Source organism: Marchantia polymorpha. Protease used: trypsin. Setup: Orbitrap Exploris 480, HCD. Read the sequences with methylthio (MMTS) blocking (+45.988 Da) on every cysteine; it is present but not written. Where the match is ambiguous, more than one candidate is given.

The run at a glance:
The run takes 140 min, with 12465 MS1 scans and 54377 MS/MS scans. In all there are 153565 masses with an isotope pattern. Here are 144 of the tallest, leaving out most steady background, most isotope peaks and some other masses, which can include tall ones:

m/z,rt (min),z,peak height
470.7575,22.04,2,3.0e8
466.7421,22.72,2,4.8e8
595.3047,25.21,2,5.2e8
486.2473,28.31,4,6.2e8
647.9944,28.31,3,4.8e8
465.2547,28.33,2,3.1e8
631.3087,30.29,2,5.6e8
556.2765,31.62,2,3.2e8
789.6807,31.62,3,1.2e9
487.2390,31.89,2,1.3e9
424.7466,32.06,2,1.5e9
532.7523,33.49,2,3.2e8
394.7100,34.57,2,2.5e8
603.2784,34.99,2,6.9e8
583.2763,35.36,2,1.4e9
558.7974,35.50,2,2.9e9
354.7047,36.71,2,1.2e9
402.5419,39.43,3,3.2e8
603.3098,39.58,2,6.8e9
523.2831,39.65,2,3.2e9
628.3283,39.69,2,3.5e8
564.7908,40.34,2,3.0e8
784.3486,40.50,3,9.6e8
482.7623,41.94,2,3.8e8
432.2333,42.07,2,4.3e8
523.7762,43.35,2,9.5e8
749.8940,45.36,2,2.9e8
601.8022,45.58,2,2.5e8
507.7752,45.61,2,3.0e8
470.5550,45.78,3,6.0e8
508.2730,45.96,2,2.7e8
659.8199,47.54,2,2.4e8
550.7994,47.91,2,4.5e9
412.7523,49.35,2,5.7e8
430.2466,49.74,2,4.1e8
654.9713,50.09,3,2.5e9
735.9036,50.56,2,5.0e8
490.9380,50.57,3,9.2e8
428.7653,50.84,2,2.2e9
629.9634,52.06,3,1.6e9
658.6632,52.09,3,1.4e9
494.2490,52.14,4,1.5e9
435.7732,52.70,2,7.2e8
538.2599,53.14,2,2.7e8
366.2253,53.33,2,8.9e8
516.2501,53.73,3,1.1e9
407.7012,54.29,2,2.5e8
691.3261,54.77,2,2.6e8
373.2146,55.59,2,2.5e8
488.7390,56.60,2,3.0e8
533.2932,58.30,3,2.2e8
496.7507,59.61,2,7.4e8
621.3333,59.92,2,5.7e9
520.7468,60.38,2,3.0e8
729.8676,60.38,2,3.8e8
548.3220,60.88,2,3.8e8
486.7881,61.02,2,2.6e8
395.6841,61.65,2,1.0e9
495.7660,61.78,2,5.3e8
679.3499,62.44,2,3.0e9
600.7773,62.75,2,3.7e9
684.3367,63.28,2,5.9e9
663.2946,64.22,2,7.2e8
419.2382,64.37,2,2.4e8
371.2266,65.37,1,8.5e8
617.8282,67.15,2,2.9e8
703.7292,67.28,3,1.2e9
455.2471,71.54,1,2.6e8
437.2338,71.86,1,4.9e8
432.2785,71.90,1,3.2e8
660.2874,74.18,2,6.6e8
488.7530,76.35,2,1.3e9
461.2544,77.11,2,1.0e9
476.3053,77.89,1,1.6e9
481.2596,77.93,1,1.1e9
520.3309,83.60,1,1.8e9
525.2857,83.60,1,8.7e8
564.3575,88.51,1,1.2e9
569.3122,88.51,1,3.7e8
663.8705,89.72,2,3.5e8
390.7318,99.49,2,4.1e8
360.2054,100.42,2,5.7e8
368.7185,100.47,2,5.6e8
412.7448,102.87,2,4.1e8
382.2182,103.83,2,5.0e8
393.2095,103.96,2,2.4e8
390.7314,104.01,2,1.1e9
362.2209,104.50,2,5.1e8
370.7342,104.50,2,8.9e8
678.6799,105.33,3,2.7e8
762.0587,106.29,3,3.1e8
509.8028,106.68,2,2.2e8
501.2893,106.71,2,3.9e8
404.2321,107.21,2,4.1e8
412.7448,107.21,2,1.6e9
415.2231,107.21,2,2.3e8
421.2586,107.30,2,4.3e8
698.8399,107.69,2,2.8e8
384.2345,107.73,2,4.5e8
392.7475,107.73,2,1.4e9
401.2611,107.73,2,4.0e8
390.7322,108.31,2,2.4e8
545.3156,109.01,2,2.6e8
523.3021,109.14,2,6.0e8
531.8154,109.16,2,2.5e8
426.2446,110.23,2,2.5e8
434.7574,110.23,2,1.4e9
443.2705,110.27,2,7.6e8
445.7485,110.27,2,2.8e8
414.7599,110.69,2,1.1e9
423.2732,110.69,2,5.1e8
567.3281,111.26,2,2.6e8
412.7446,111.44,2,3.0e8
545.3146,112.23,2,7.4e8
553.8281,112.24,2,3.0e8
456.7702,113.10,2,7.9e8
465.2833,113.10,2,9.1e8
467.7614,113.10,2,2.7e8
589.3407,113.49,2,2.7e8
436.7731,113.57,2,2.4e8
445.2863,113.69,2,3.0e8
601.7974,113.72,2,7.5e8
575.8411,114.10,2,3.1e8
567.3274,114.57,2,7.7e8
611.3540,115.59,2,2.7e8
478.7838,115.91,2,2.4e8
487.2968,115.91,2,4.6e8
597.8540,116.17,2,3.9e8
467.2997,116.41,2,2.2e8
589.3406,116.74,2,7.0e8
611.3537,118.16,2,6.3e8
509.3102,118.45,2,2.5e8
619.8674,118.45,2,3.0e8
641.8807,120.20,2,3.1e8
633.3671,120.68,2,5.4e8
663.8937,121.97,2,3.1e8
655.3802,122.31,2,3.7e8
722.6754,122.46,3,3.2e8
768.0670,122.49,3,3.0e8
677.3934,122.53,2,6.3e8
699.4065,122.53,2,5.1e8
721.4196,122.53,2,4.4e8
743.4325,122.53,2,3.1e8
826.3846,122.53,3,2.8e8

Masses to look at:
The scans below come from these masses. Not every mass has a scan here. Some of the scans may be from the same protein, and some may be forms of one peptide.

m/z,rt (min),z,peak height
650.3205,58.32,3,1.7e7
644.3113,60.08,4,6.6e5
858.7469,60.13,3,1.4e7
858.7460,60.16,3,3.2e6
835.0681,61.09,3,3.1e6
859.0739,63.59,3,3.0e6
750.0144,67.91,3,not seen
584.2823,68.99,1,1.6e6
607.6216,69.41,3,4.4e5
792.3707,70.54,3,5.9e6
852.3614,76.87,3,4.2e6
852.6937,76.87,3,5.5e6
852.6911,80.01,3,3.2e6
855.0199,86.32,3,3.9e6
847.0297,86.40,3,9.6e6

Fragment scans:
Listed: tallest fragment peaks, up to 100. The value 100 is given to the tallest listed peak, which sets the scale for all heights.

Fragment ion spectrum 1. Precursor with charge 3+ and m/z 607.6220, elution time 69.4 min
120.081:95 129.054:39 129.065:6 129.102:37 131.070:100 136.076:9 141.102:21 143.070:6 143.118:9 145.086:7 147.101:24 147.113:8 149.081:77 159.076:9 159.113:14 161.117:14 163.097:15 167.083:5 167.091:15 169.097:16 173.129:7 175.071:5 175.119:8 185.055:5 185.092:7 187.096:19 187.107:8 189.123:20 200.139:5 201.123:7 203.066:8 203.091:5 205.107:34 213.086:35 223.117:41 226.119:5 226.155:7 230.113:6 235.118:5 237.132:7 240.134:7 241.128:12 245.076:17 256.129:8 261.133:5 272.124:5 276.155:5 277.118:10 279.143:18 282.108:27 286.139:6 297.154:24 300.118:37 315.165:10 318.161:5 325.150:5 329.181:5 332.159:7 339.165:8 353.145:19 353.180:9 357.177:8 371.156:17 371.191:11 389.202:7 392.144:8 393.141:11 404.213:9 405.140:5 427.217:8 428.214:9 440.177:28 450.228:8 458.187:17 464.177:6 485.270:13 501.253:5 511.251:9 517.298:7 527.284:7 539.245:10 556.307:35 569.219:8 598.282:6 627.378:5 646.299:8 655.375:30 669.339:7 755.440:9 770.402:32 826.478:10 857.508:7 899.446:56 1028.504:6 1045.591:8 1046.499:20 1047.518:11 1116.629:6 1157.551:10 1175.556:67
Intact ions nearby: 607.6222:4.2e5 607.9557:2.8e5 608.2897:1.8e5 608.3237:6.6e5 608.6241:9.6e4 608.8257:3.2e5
First choice: KPTSAAVDEFEPDSASVA - 99%
Fragment ions: 189.12 = y2, 276.16 = y3, 646.30 = y7, 226.16 = b2, 485.27 = b5, 556.31 = b6, 655.38 = b7, 770.40 = b8, 899.45 = b9, 450.23 = b9²⁺, 1175.56 = b11, 329.18 = y4-H2O, 1028.50 = b10-H2O, 1157.55 = b11-H2O, 627.38 = a7, 230.11 = int(SAA), 282.11 = int(PDS-H2O), 286.14 = int(PTS), 300.12 = int(PDS), 357.18 = int(PTSA), 371.16 = int(PDSA), 392.14 = int(DEF), 428.21 = int(PTSAA), 458.19 = int(PDSAS), 527.28 = int(PTSAAV), 120.08 = immonium F

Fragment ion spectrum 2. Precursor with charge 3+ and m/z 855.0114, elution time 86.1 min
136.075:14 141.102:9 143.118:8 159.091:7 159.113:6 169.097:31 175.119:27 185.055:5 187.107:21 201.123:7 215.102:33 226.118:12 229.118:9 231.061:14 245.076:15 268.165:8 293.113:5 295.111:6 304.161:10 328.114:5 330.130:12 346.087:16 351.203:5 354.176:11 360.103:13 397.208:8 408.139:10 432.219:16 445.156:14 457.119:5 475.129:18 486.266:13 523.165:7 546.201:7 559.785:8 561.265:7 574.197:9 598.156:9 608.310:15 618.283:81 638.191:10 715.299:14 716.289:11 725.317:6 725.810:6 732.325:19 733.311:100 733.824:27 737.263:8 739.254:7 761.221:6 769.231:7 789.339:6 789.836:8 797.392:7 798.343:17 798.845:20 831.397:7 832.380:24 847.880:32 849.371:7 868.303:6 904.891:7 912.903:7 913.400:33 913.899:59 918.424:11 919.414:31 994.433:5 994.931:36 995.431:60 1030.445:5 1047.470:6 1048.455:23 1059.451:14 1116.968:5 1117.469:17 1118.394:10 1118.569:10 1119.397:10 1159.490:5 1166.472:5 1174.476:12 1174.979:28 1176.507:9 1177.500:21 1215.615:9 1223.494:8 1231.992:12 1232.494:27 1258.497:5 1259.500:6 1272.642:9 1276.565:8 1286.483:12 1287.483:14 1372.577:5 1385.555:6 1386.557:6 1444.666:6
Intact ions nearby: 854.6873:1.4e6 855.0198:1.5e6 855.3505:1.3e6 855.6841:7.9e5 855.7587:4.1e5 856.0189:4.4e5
First choice: VDDDEYMVEPAVEESVNGEQER, carrying an aluminium ion in place of three protons (+23.958 Da) at an undetermined site - 90%
Fragment ions: 175.12 = y1, 304.16 = y2, 432.22 = y3, 561.27 = y4, 618.28 = y5, 732.33 = y6, 831.40 = y7, 918.42 = y8, 1047.47 = y9, 1176.51 = y10, 798.85 = y14²⁺, 913.90 = y16²⁺, 995.43 = y17²⁺, 1117.47 = y19²⁺, 1174.98 = y20²⁺, 1232.49 = y21²⁺, 215.10 = b2, 330.13 = b3, 445.16 = b4, 574.20 = b5, 737.26 = b6, 868.30 = b7, 715.30 = y6-NH3, 1030.45 = y9-NH3, 1159.49 = y10-NH3, 789.84 = y14-H2O²⁺, 904.89 = y16-H2O²⁺, 1166.47 = y20-NH3²⁺, 1223.49 = y21-H2O²⁺, 187.11 = a2, 546.20 = a5, 268.17 = int(PAV), 346.09 = int(DDD), 360.10 = int(DDE), 397.21 = int(PAVE), 408.14 = int(DEY), 475.13 = int(DDDE), 523.17 = int(DDEY), 136.08 = immonium Y

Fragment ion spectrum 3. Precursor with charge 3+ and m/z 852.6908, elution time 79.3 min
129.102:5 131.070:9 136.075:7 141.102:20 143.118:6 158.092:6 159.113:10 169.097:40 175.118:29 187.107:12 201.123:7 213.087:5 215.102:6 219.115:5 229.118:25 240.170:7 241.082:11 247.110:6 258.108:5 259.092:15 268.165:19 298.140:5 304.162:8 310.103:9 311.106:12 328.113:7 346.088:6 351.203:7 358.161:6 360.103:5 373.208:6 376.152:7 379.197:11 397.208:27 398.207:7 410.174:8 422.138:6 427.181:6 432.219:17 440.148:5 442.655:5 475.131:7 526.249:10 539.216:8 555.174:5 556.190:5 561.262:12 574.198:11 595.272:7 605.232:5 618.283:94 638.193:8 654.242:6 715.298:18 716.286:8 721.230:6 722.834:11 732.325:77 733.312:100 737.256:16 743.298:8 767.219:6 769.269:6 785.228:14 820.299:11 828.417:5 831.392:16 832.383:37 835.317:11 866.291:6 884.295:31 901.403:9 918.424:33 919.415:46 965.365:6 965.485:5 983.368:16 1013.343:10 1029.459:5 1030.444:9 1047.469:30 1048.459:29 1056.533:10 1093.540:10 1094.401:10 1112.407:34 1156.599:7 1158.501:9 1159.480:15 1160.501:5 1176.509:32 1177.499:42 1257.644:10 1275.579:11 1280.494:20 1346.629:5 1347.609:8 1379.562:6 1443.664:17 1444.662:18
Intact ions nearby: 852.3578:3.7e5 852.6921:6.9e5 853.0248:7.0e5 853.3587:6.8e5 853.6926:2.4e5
Compared with scan 2, this peptide measures about 6.96 Da lighter. Shared peaks include that scan's b2, b5, b6, y1, y2, y3, y4 and y5.
First choice: VDDDEYM[Oxidation]VEPAVEESVN[Deamidated]GEQER - 60%; alternatively VDDDEYM[Oxidation]VEPAVEESVNGEQER as its M+1 isotope - 25%
Fragment ions, assuming the first: 175.12 = y1, 304.16 = y2, 432.22 = y3, 561.26 = y4, 618.28 = y5, 733.31 = y6, 832.38 = y7, 919.42 = y8, 1048.46 = y9, 1177.50 = y10, 1347.61 = y12, 1444.66 = y13, 722.83 = y13²⁺, 215.10 = b2, 574.20 = b5, 737.26 = b6, 884.30 = b7, 983.37 = b8, 1112.41 = b9, 1280.49 = b11, 1379.56 = b12, 158.09 = y1-NH3, 715.30 = y6-H2O, 716.29 = y6-NH3, 901.40 = y8-H2O, 1030.44 = y9-H2O, 1159.48 = y10-H2O, 556.19 = b5-H2O, 820.30 = b7-CH4SO, 866.29 = b7-H2O, 965.37 = b8-H2O, 1094.40 = b9-H2O, 187.11 = a2, 141.10 = int(PA-CO), 169.10 = int(PA), 201.12 = int(VE-CO), 219.12 = int(M[Oxidation]V-CO), 229.12 = int(VE), 241.08 = int(EE-H2O), 247.11 = int(M[Oxidation]V), 258.11 = int(EQ), 259.09 = int(EE), 268.17 = int(PAV), 298.14 = int(EPA), 311.11 = int(YM[Oxidation]), 346.09 = int(DDD), 358.16 = int(VEE), 360.10 = int(DDE), 376.15 = int(M[Oxidation]VE), 397.21 = int(VEPA), 410.17 = int(YM[Oxidation]V), 422.14 = int(EYM[Oxidation]-H2O), 440.15 = int(EYM[Oxidation]), 475.13 = int(DDDE), 526.25 = int(PAVEE), 539.22 = int(EYM[Oxidation]V), 555.17 = int(DEYM[Oxidation]), 136.08 = immonium Y

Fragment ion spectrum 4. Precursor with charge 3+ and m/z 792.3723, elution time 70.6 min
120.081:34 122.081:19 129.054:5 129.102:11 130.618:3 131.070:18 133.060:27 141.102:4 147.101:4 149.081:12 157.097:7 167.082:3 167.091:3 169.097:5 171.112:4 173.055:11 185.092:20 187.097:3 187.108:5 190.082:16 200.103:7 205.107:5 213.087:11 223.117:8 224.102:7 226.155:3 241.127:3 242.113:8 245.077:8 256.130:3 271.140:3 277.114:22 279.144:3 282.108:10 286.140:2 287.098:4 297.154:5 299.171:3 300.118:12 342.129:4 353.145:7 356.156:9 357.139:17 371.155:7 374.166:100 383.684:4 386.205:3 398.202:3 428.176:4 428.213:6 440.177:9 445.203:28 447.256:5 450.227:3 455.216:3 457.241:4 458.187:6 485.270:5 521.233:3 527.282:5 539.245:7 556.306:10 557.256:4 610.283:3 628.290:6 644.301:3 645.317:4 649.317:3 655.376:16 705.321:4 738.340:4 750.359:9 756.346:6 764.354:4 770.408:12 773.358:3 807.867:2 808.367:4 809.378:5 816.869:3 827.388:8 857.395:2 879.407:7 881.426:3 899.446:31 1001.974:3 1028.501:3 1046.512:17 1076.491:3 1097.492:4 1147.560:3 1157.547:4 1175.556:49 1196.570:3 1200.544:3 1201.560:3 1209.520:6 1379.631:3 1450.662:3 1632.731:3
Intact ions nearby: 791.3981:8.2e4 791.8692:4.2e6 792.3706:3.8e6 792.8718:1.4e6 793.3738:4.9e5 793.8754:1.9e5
Compared with scan 1, this peptide measures about 554.25 Da heavier. The peaks in common include that scan's b2, b5, b6, b7, b8, b9, b9²⁺ and b11. Moved by the same mass: scan 1's y7 to 1200.54 (y13 here).
First choice: KPTSAAVDEFEPDSASVAQAPSGN - 99%
Fragment ions: 133.06 = y1, 190.08 = y2, 277.11 = y3, 374.17 = y4, 445.20 = y5, 644.30 = y7, 1200.54 = y13, 226.16 = b2, 485.27 = b5, 556.31 = b6, 655.38 = b7, 770.41 = b8, 899.45 = b9, 450.23 = b9²⁺, 1046.51 = b10, 1175.56 = b11, 773.36 = b15²⁺, 1632.73 = b16, 816.87 = b16²⁺, 173.06 = y2-NH3, 356.16 = y4-H2O, 357.14 = y4-NH3, 428.18 = y5-NH3, 881.43 = b9-H2O, 1028.50 = b10-H2O, 1157.55 = b11-H2O, 628.29 = b12-NH3²⁺, 764.35 = b15-H2O²⁺, 807.87 = b16-H2O²⁺, 808.37 = b16-NH3²⁺, 857.40 = b17-H2O²⁺, 1147.56 = a11, 141.10 = int(AP-CO), 157.10 = int(PS-CO), 167.08 = int(PS-H2O), 169.10 = int(AP), 171.11 = int(AV), 185.09 = int(PS), 187.11 = int(SV), 200.10 = int(AQ), 213.09 = int(PD), 224.10 = int(PSG-H2O), 242.11 = int(PSG), 245.08 = int(DE), 256.13 = int(APS), 271.14 = int(AQA), 282.11 = int(PDS-H2O), 286.14 = int(PTS), 297.15 = int(QAP), 299.17 = int(VAQ), 300.12 = int(PDS), 342.13 = int(EPD), 371.16 = int(PDSA), 386.21 = int(SVAQ), 428.21 = int(PTSAA), 458.19 = int(PDSAS), 527.28 = int(PTSAAV), 557.26 = int(PDSASV), 120.08 = immonium F

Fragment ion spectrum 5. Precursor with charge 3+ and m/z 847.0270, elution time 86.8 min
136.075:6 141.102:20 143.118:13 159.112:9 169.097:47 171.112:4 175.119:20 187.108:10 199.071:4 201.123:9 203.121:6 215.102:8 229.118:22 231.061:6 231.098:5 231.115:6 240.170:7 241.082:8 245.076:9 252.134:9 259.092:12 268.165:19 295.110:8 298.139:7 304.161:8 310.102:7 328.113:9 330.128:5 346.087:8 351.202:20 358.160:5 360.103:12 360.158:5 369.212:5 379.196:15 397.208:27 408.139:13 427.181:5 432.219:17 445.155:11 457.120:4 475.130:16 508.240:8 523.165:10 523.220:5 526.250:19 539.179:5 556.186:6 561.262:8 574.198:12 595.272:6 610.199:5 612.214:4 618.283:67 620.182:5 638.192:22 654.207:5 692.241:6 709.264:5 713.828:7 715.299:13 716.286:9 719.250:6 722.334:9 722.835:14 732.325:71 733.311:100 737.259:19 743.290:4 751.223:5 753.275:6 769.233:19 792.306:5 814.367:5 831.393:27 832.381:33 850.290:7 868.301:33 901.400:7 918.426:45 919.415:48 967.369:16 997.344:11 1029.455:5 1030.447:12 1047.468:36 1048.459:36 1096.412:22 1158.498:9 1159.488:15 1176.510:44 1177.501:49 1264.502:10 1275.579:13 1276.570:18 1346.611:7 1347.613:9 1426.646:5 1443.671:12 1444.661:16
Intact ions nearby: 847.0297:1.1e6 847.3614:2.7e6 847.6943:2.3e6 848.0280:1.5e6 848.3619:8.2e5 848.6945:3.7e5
Against scan 2, this peptide measures about 23.95 Da lighter. Shared peaks include that scan's y3, y4, y5, y6, y7, y8, y9 and y10.
First choice: VDDDEYMVEPAVEESVNGEQER - 99%
Fragment ions: 175.12 = y1, 304.16 = y2, 432.22 = y3, 561.26 = y4, 618.28 = y5, 732.33 = y6, 831.39 = y7, 918.43 = y8, 1047.47 = y9, 1176.51 = y10, 1275.58 = y11, 1346.61 = y12, 1443.67 = y13, 722.33 = y13²⁺, 215.10 = b2, 330.13 = b3, 445.16 = b4, 574.20 = b5, 737.26 = b6, 868.30 = b7, 967.37 = b8, 1096.41 = b9, 1264.50 = b11, 715.30 = y6-NH3, 814.37 = y7-NH3, 901.40 = y8-NH3, 1029.46 = y9-H2O, 1030.45 = y9-NH3, 1158.50 = y10-H2O, 1159.49 = y10-NH3, 1426.65 = y13-NH3, 713.83 = y13-NH3²⁺, 556.19 = b5-H2O, 719.25 = b6-H2O, 850.29 = b7-H2O, 187.11 = a2, 709.26 = a6, 141.10 = int(PA-CO), 143.12 = int(AV-CO), 169.10 = int(PA), 171.11 = int(AV), 201.12 = int(VE-CO), 203.12 = int(MV-CO), 229.12 = int(VE), 231.06 = int(DD), 231.10 = int(EE-CO), 231.12 = int(MV), 241.08 = int(EE-H2O), 245.08 = int(DE), 259.09 = int(EE), 268.17 = int(PAV), 295.11 = int(YM), 298.14 = int(EPA), 346.09 = int(DDD), 358.16 = int(VEE), 360.10 = int(DDE), 360.16 = int(MVE), 397.21 = int(VEPA), 408.14 = int(DEY), 475.13 = int(DDDE), 523.17 = int(DDEY), 523.22 = int(EYMV), 526.25 = int(PAVEE), 539.18 = int(DEYM), 136.08 = immonium Y, 722.84 = y13²⁺+i, 1347.61 = y12+i

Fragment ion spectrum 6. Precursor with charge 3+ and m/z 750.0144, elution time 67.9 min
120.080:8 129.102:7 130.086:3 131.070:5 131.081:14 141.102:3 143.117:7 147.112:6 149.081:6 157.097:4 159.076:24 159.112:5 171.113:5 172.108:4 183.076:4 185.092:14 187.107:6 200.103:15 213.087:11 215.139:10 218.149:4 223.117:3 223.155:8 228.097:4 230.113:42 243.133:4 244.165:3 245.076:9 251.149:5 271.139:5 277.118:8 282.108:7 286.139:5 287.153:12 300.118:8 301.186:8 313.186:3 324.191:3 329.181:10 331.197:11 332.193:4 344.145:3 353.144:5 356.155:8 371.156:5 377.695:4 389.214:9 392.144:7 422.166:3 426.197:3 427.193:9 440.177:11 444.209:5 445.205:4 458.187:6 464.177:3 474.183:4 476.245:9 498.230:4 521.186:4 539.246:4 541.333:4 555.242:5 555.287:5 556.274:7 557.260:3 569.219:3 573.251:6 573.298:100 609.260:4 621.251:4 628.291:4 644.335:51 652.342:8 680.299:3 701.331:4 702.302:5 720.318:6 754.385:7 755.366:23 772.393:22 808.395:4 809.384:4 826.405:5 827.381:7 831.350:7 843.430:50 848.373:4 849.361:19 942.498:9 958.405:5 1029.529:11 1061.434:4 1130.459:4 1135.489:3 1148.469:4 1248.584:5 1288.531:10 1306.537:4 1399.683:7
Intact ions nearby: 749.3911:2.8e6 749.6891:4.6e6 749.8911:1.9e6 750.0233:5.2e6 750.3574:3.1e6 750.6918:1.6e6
First choice: SAAVDEFEPDSASVAQAPSGNAK - 99%
Fragment ions: 147.11 = y1, 218.15 = y2, 332.19 = y3, 389.21 = y4, 476.25 = y5, 573.30 = y6, 287.15 = y6²⁺, 644.34 = y7, 772.39 = y8, 843.43 = y9, 942.50 = y10, 1029.53 = y11, 1399.68 = y15, 159.08 = b2, 230.11 = b3, 329.18 = b4, 444.21 = b5, 573.25 = b6, 720.32 = b7, 849.36 = b8, 1061.43 = b10, 1148.47 = b11, 1306.54 = b13, 129.10 = y1-H2O, 130.09 = y1-NH3, 555.29 = y6-H2O, 556.27 = y6-NH3, 754.39 = y8-H2O, 755.37 = y8-NH3, 377.70 = y8-H2O²⁺, 826.41 = y9-NH3, 426.20 = b5-H2O, 555.24 = b6-H2O, 702.30 = b7-H2O, 831.35 = b8-H2O, 1130.46 = b11-H2O, 1288.53 = b13-H2O, 131.08 = a2, 301.19 = a4, 143.12 = int(AV-CO), 157.10 = int(PS-CO), 159.11 = int(SV-CO), 171.11 = int(AV), 172.11 = int(AQ-CO), 185.09 = int(PS), 187.11 = int(SV), 200.10 = int(AQ), 213.09 = int(PD), 245.08 = int(DE), 271.14 = int(AQA), 277.12 = int(EF), 282.11 = int(PDS-H2O), 286.14 = int(AVD), 300.12 = int(PDS), 344.15 = int(VDE), 356.16 = int(PSGN), 371.16 = int(PDSA), 392.14 = int(DEF), 427.19 = int(PSGNA), 458.19 = int(PDSAS), 521.19 = int(DEFE), 120.08 = immonium F

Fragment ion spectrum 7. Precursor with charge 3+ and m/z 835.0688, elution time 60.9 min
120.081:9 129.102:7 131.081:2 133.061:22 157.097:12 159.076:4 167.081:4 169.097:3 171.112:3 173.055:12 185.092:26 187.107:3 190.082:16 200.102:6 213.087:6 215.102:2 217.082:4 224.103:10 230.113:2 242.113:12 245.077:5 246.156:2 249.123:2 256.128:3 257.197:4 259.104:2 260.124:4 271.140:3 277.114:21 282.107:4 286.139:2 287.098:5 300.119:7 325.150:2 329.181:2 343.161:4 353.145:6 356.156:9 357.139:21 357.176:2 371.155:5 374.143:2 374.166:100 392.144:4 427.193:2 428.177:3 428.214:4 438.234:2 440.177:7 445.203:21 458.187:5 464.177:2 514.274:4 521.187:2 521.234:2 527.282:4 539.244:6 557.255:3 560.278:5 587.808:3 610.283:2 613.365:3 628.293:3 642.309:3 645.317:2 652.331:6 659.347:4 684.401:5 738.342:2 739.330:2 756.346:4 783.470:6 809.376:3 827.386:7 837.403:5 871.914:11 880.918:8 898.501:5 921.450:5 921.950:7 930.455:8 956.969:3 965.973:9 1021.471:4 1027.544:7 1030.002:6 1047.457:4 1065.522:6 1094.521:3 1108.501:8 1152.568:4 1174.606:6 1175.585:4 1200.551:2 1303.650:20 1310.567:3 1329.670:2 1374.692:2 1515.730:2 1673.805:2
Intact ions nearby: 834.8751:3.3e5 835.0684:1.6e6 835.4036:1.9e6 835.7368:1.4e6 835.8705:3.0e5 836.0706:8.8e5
Compared with scan 4, this peptide measures about 128.09 Da heavier. Recurring here: that scan's y1, y2, y3, y4, y5 and y13. Shifted by that mass: that scan's b5 to 613.37 (b6 here), b6 to 684.40 (b7 here), b7 to 783.47 (b8 here), b8 to 898.50 (b9 here), b9 to 1027.54 (b10 here).
First choice: KKPTSAAVDEFEPDSASVAQAPSGN - 99%
Fragment ions: 133.06 = y1, 190.08 = y2, 277.11 = y3, 374.17 = y4, 445.20 = y5, 1200.55 = y13, 257.20 = b2, 129.10 = b2²⁺, 613.37 = b6, 684.40 = b7, 783.47 = b8, 898.50 = b9, 1027.54 = b10, 514.27 = b10²⁺, 1174.61 = b11, 587.81 = b11²⁺, 1303.65 = b12, 652.33 = b12²⁺, 1515.73 = b14, 1673.81 = b16, 837.40 = b16²⁺, 880.92 = b17²⁺, 930.46 = b18²⁺, 965.97 = b19²⁺, 1030.00 = b20²⁺, 1065.52 = b21²⁺, 173.06 = y2-NH3, 259.10 = y3-H2O, 356.16 = y4-H2O, 357.14 = y4-NH3, 427.19 = y5-H2O, 428.18 = y5-NH3, 871.91 = b17-H2O²⁺, 921.45 = b18-H2O²⁺, 956.97 = b19-H2O²⁺, 131.08 = int(SA-CO), 157.10 = int(PS-CO), 159.08 = int(SA), 167.08 = int(PS-H2O), 169.10 = int(AP), 171.11 = int(AV), 185.09 = int(PS), 187.11 = int(SV), 200.10 = int(AQ), 213.09 = int(PD), 215.10 = int(VD), 217.08 = int(DE-CO), 224.10 = int(PSG-H2O), 230.11 = int(SAA), 242.11 = int(PSG), 245.08 = int(DE), 256.13 = int(APS), 260.12 = int(TSA), 271.14 = int(AQA), 282.11 = int(PDS-H2O), 286.14 = int(PTS), 300.12 = int(PDS), 329.18 = int(SAAV), 357.18 = int(PTSA), 371.16 = int(PDSA), 392.14 = int(DEF), 428.21 = int(PTSAA), 458.19 = int(PDSAS), 521.19 = int(DEFE), 527.28 = int(PTSAAV), 557.26 = int(PDSASV), 120.08 = immonium F, 921.95 = b18-H2O²⁺+i

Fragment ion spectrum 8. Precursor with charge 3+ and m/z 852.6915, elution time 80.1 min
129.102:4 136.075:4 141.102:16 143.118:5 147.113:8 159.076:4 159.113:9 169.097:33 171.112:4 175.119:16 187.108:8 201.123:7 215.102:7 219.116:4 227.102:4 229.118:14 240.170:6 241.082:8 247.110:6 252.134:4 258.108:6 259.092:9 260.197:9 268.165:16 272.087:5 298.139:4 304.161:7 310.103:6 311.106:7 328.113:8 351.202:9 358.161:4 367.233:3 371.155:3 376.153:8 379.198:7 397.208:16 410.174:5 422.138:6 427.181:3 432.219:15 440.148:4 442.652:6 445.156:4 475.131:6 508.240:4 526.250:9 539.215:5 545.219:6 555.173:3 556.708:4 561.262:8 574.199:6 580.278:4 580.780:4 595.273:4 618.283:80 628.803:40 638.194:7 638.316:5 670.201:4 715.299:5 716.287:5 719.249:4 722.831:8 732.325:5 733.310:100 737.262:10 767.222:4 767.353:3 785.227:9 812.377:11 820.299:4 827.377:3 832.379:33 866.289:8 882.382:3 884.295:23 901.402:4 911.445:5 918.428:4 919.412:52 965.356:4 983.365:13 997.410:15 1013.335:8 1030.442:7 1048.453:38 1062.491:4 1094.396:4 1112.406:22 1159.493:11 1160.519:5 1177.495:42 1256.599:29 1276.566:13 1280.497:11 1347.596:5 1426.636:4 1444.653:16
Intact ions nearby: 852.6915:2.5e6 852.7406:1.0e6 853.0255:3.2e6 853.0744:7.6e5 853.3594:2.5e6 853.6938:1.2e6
Against scan 5, this peptide measures about 16.99 Da heavier. The peaks in common include scan 5's b4, b5, b6, y1, y2, y3, y4 and y5.
First choice: VDDDEYM[Oxidation]VEPAVEESVN[Deamidated]GEQER - 99%
Fragment ions: 175.12 = y1, 304.16 = y2, 432.22 = y3, 561.26 = y4, 618.28 = y5, 733.31 = y6, 832.38 = y7, 919.41 = y8, 1048.45 = y9, 1177.50 = y10, 1276.57 = y11, 1347.60 = y12, 1444.65 = y13, 722.83 = y13²⁺, 215.10 = b2, 445.16 = b4, 574.20 = b5, 737.26 = b6, 884.30 = b7, 983.37 = b8, 1112.41 = b9, 1280.50 = b11, 715.30 = y6-H2O, 716.29 = y6-NH3, 901.40 = y8-H2O, 1030.44 = y9-H2O, 1159.49 = y10-H2O, 1426.64 = y13-H2O, 719.25 = b6-H2O, 820.30 = b7-CH4SO, 866.29 = b7-H2O, 965.36 = b8-H2O, 1094.40 = b9-H2O, 187.11 = a2, 141.10 = int(PA-CO), 143.12 = int(AV-CO), 169.10 = int(PA), 171.11 = int(AV), 201.12 = int(VE-CO), 219.12 = int(M[Oxidation]V-CO), 227.10 = int(EP), 229.12 = int(VE), 241.08 = int(EE-H2O), 247.11 = int(M[Oxidation]V), 258.11 = int(EQ), 259.09 = int(EE), 268.17 = int(PAV), 298.14 = int(EPA), 311.11 = int(YM[Oxidation]), 358.16 = int(VEE), 376.15 = int(M[Oxidation]VE), 397.21 = int(VEPA), 410.17 = int(YM[Oxidation]V), 422.14 = int(EYM[Oxidation]-H2O), 440.15 = int(EYM[Oxidation]), 475.13 = int(DDDE), 526.25 = int(PAVEE), 539.22 = int(EYM[Oxidation]V), 555.17 = int(DEYM[Oxidation]), 136.08 = immonium Y

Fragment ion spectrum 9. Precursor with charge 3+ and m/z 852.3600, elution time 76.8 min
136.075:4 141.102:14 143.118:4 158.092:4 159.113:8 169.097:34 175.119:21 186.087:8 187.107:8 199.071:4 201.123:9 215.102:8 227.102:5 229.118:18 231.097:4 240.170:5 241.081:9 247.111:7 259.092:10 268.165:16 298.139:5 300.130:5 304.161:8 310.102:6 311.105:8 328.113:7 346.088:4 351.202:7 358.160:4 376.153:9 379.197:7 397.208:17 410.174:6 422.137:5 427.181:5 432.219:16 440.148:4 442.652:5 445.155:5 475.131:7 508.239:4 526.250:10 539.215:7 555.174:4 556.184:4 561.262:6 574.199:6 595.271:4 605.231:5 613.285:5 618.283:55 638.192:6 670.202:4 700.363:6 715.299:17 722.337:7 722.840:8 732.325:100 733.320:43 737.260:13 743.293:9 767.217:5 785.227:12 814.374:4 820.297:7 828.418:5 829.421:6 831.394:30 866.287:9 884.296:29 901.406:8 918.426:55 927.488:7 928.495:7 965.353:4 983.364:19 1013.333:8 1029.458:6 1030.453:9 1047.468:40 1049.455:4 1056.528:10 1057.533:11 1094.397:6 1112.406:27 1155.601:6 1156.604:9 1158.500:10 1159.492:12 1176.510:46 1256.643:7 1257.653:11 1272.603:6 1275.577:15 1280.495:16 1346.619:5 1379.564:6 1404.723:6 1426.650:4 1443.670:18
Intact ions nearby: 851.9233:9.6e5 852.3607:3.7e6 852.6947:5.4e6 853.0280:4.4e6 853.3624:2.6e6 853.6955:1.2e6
Compared with scan 8, the neutral mass is about 0.99 Da lighter. The peaks in common include that scan's b8, b9, b11, y1, y2, y3, y4 and y5. Moved by the same mass: scan 8's y6 to 732.33, y7 to 831.39, y8 to 918.43, y9 to 1047.47, y10 to 1176.51.
First choice: VDDDEYM[Oxidation]VEPAVEESVNGEQER - 99%
Fragment ions: 175.12 = y1, 304.16 = y2, 432.22 = y3, 561.26 = y4, 618.28 = y5, 732.33 = y6, 831.39 = y7, 918.43 = y8, 1047.47 = y9, 1176.51 = y10, 1275.58 = y11, 1346.62 = y12, 1443.67 = y13, 722.34 = y13²⁺, 215.10 = b2, 445.16 = b4, 574.20 = b5, 737.26 = b6, 884.30 = b7, 983.36 = b8, 1112.41 = b9, 1280.50 = b11, 1379.56 = b12, 158.09 = y1-NH3, 715.30 = y6-NH3, 814.37 = y7-NH3, 901.41 = y8-NH3, 1029.46 = y9-H2O, 1158.50 = y10-H2O, 1159.49 = y10-NH3, 1426.65 = y13-NH3, 556.18 = b5-H2O, 820.30 = b7-CH4SO, 866.29 = b7-H2O, 965.35 = b8-H2O, 1094.40 = b9-H2O, 187.11 = a2, 141.10 = int(PA-CO), 169.10 = int(PA), 201.12 = int(VE-CO), 227.10 = int(EP), 229.12 = int(VE), 231.10 = int(EE-CO), 241.08 = int(EE-H2O), 247.11 = int(M[Oxidation]V), 259.09 = int(EE), 268.17 = int(PAV), 298.14 = int(EPA), 311.11 = int(YM[Oxidation]), 346.09 = int(DDD), 358.16 = int(VEE), 376.15 = int(M[Oxidation]VE), 397.21 = int(VEPA), 410.17 = int(YM[Oxidation]V), 422.14 = int(EYM[Oxidation]-H2O), 440.15 = int(EYM[Oxidation]), 475.13 = int(DDDE), 526.25 = int(PAVEE), 539.22 = int(EYM[Oxidation]V), 555.17 = int(DEYM[Oxidation]), 613.29 = int(PAVEES), 136.08 = immonium Y, 722.84 = y13²⁺+i
Probably co-isolated: NANFTVEVQGEEPLR (2+), giving 186.09 = b2, 300.13 = b3, 700.36 = y6, 828.42 = y7, 927.49 = y8, 1056.53 = y9, 1155.60 = y10, 1256.64 = y11

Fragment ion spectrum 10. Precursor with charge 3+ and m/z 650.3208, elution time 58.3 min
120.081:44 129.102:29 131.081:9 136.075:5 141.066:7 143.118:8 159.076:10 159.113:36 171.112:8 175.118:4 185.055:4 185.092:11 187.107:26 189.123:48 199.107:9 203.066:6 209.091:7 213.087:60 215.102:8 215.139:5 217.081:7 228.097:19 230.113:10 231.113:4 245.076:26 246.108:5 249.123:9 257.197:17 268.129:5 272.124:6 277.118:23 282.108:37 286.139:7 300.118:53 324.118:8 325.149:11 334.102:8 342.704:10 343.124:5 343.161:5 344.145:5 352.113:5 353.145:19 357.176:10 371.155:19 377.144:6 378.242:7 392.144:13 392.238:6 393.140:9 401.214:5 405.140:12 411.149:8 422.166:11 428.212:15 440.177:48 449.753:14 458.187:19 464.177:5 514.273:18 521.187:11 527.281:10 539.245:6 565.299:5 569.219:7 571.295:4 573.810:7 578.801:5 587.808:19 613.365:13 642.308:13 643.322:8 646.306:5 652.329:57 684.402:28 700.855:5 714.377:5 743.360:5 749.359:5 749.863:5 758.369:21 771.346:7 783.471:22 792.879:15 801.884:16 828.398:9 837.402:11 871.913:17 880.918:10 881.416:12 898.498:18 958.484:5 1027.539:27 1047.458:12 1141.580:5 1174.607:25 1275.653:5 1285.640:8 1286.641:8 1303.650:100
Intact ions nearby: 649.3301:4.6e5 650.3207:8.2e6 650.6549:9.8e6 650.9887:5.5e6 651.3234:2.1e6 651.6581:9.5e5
Compared with scan 1, the neutral mass is about 128.10 Da heavier. Shared peaks include that scan's y2 and y7. Shifted by that mass: scan 1's b5 to 613.37 (b6 here), b6 to 684.40 (b7 here), b7 to 783.47 (b8 here), b8 to 898.50 (b9 here), b9 to 1027.54 (b10 here).
First choice: KKPTSAAVDEFEPDSASVA - 99%
Fragment ions: 189.12 = y2, 646.31 = y7, 257.20 = b2, 129.10 = b2²⁺, 613.37 = b6, 684.40 = b7, 342.70 = b7²⁺, 783.47 = b8, 392.24 = b8²⁺, 898.50 = b9, 449.75 = b9²⁺, 1027.54 = b10, 514.27 = b10²⁺, 1174.61 = b11, 587.81 = b11²⁺, 1303.65 = b12, 652.33 = b12²⁺, 700.86 = b13²⁺, 758.37 = b14²⁺, 801.88 = b15²⁺, 837.40 = b16²⁺, 880.92 = b17²⁺, 171.11 = y2-H2O, 578.80 = b11-H2O²⁺, 1285.64 = b12-H2O, 643.32 = b12-H2O²⁺, 749.36 = b14-H2O²⁺, 792.88 = b15-H2O²⁺, 828.40 = b16-H2O²⁺, 871.91 = b17-H2O²⁺, 1275.65 = a12, 131.08 = int(SA-CO), 141.07 = int(SA-H2O), 159.08 = int(SA), 159.11 = int(SV-CO), 185.06 = int(DS-H2O), 185.09 = int(PD-CO), 187.11 = int(SV), 199.11 = int(PT), 203.07 = int(DS), 213.09 = int(PD), 215.10 = int(VD), 217.08 = int(DE-CO), 228.10 = int(SAS-H2O), 230.11 = int(SAA), 245.08 = int(DE), 246.11 = int(SAS), 249.12 = int(EF-CO), 268.13 = int(PTS-H2O), 277.12 = int(EF), 282.11 = int(PDS-H2O), 286.14 = int(PTS), 300.12 = int(PDS), 344.15 = int(VDE), 357.18 = int(PTSA), 371.16 = int(PDSA), 392.14 = int(DEF), 428.21 = int(PTSAA), 458.19 = int(PDSAS), 521.19 = int(DEFE), 527.28 = int(PTSAAV), 120.08 = immonium F, 749.86 = b14-H2O²⁺+i, 881.42 = b17²⁺+i, 1286.64 = b12-H2O+i

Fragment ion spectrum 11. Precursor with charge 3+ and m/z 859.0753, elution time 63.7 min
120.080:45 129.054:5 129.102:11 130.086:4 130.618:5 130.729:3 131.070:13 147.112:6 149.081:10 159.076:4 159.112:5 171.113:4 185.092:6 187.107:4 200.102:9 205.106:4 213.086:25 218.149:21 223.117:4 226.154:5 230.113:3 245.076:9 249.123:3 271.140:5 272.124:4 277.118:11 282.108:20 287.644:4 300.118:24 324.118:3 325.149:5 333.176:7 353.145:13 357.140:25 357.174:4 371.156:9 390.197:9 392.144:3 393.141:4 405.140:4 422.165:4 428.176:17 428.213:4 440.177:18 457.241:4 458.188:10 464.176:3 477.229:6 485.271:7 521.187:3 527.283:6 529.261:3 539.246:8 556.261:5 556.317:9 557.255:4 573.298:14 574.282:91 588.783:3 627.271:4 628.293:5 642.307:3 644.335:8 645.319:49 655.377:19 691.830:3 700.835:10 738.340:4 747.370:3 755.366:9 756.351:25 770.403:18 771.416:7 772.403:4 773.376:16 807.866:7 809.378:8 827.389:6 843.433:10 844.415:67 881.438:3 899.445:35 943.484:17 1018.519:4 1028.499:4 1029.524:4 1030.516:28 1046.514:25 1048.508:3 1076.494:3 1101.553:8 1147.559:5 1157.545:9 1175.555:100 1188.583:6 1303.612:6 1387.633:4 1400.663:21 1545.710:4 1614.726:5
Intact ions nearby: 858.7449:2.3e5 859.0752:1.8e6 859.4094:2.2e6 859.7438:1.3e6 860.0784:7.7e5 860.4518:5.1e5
Relative to scan 4, this peptide measures about 200.11 Da heavier. Recurring here: that scan's b2, b5, b7, b8, b9, b10 and b11. Shifted by that mass: scan 4's y1 to 333.18 (y3 here), y2 to 390.20 (y4 here), y3 to 477.23 (y5 here), y4 to 574.28 (y6 here), y5 to 645.32 (y7 here).
First choice: KPTSAAVDEFEPDSASVAQAPSGN[Deamidated]AK - 99%
Fragment ions: 147.11 = y1, 218.15 = y2, 333.18 = y3, 390.20 = y4, 477.23 = y5, 574.28 = y6, 287.64 = y6²⁺, 645.32 = y7, 773.38 = y8, 844.42 = y9, 943.48 = y10, 1030.52 = y11, 1101.55 = y12, 1188.58 = y13, 1303.61 = y14, 1400.66 = y15, 700.84 = y15²⁺, 226.15 = b2, 485.27 = b5, 655.38 = b7, 770.40 = b8, 899.45 = b9, 1046.51 = b10, 1175.56 = b11, 1387.63 = b13, 1545.71 = b15, 129.10 = y1-H2O, 130.09 = y1-NH3, 230.11 = y5-H2O²⁺, 557.26 = y6-NH3, 628.29 = y7-NH3, 755.37 = y8-H2O, 756.35 = y8-NH3, 827.39 = y9-NH3, 691.83 = y15-H2O²⁺, 881.44 = b9-H2O, 1028.50 = b10-H2O, 1157.55 = b11-H2O, 1614.73 = b16-H2O, 807.87 = b16-H2O²⁺, 1018.52 = a10, 1147.56 = a11, 159.08 = int(SA), 159.11 = int(SV-CO), 171.11 = int(AV), 185.09 = int(PS), 187.11 = int(SV), 200.10 = int(AQ), 213.09 = int(PD), 245.08 = int(DE), 249.12 = int(EF-CO), 271.14 = int(AQA), 277.12 = int(EF), 282.11 = int(PDS-H2O), 300.12 = int(PDS), 357.14 = int(PSGN[Deamidated]), 357.17 = int(PTSA), 371.16 = int(PDSA), 392.14 = int(DEF), 428.18 = int(PSGN[Deamidated]A), 428.21 = int(PTSAA), 458.19 = int(PDSAS), 521.19 = int(DEFE), 527.28 = int(PTSAAV), 120.08 = immonium F

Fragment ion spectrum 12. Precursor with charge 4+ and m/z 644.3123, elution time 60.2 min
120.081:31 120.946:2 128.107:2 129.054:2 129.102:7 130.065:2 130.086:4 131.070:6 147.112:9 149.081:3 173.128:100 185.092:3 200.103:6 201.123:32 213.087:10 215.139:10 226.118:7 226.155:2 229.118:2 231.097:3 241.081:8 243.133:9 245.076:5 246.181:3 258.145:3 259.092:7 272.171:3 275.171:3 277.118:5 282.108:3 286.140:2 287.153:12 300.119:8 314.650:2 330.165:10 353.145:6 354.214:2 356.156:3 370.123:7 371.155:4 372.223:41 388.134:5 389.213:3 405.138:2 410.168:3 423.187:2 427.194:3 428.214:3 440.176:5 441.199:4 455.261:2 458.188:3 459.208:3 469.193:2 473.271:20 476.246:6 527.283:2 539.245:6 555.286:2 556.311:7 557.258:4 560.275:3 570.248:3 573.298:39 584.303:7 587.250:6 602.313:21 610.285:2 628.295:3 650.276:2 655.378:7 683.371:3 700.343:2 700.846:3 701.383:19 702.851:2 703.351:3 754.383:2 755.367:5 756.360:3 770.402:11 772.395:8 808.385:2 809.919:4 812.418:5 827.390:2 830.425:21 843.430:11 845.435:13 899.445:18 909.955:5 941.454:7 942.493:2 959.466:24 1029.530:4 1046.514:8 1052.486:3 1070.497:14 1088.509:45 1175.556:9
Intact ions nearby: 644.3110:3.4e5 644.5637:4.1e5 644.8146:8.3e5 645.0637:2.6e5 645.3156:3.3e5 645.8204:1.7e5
Relative to scan 11, the neutral mass is about 0.98 Da lighter. The peaks in common include scan 11's b2, b7, b8, b9, b10, b11 and y1. Moved by the same mass, divided by the ion's charge: scan 11's y4 to 389.21, y5 to 476.25, y6 to 573.30, y6²⁺ to 287.15, y8 to 772.40.
First choice: KPTSAAVDEFEPDSASVAQAPSGNAK - 99%
Fragment ions: 147.11 = y1, 389.21 = y4, 476.25 = y5, 573.30 = y6, 287.15 = y6²⁺, 772.40 = y8, 843.43 = y9, 942.49 = y10, 1029.53 = y11, 700.34 = y15²⁺, 226.16 = b2, 556.31 = b6, 655.38 = b7, 770.40 = b8, 899.45 = b9, 1046.51 = b10, 1175.56 = b11, 129.10 = y1-H2O, 130.09 = y1-NH3, 201.12 = y2-NH3, 555.29 = y6-H2O, 754.38 = y8-H2O, 755.37 = y8-NH3, 628.30 = b12-NH3²⁺, 258.15 = int(ASV), 282.11 = int(PDS-H2O), 286.14 = int(PTS), 300.12 = int(PDS), 356.16 = int(PSGN), 371.16 = int(PDSA), 427.19 = int(PSGNA), 428.21 = int(PTSAA), 458.19 = int(PDSAS), 527.28 = int(PTSAAV), 557.26 = int(PDSASV), 120.08 = immonium F, 700.85 = y15²⁺+i

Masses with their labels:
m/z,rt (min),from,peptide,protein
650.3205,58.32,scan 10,KKPTSAAVDEFEPDSASVA,Eukaryotic translation initiation factor 5B (A0A176VVP8)
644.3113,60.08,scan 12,KPTSAAVDEFEPDSASVAQAPSGNAK,Eukaryotic translation initiation factor 5B (A0A176VVP8)
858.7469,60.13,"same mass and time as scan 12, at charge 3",KPTSAAVDEFEPDSASVAQAPSGNAK,Eukaryotic translation initiation factor 5B (A0A176VVP8)
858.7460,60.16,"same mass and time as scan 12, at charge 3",KPTSAAVDEFEPDSASVAQAPSGNAK,Eukaryotic translation initiation factor 5B (A0A176VVP8)
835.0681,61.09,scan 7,KKPTSAAVDEFEPDSASVAQAPSGN,Eukaryotic translation initiation factor 5B (A0A176VVP8)
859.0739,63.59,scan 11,KPTSAAVDEFEPDSASVAQAPSGN[Deamidated]AK,Eukaryotic translation initiation factor 5B (A0A176VVP8)
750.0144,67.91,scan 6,SAAVDEFEPDSASVAQAPSGNAK,Eukaryotic translation initiation factor 5B (A0A176VVP8)
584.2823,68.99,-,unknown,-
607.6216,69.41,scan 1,KPTSAAVDEFEPDSASVA,Eukaryotic translation initiation factor 5B (A0A176VVP8)
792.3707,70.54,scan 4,KPTSAAVDEFEPDSASVAQAPSGN,Eukaryotic translation initiation factor 5B (A0A176VVP8)
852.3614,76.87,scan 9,VDDDEYM[Oxidation]VEPAVEESVNGEQER,Eukaryotic translation initiation factor 5B (A0A176VVP8)
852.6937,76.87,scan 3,VDDDEYM[Oxidation]VEPAVEESVN[Deamidated]GEQER (uncertain),Eukaryotic translation initiation factor 5B (A0A176VVP8)
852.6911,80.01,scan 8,VDDDEYM[Oxidation]VEPAVEESVN[Deamidated]GEQER,Eukaryotic translation initiation factor 5B (A0A176VVP8)
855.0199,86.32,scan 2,"VDDDEYMVEPAVEESVNGEQER and an aluminium ion in place of three protons (+23.958 Da), position not fixed by the fragments",Eukaryotic translation initiation factor 5B (A0A176VVP8)
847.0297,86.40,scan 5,VDDDEYMVEPAVEESVNGEQER,Eukaryotic translation initiation factor 5B (A0A176VVP8)

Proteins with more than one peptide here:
- Scans 1, 2, 3, 4, 5, 6, 7, 8, 9, 10, 11 and 12: 7 peptides of Eukaryotic translation initiation factor 5B (AXG93_4242s1090, A0A176VVP8). These scans cover residues 4-30 and 40-61 of its 1601 residues.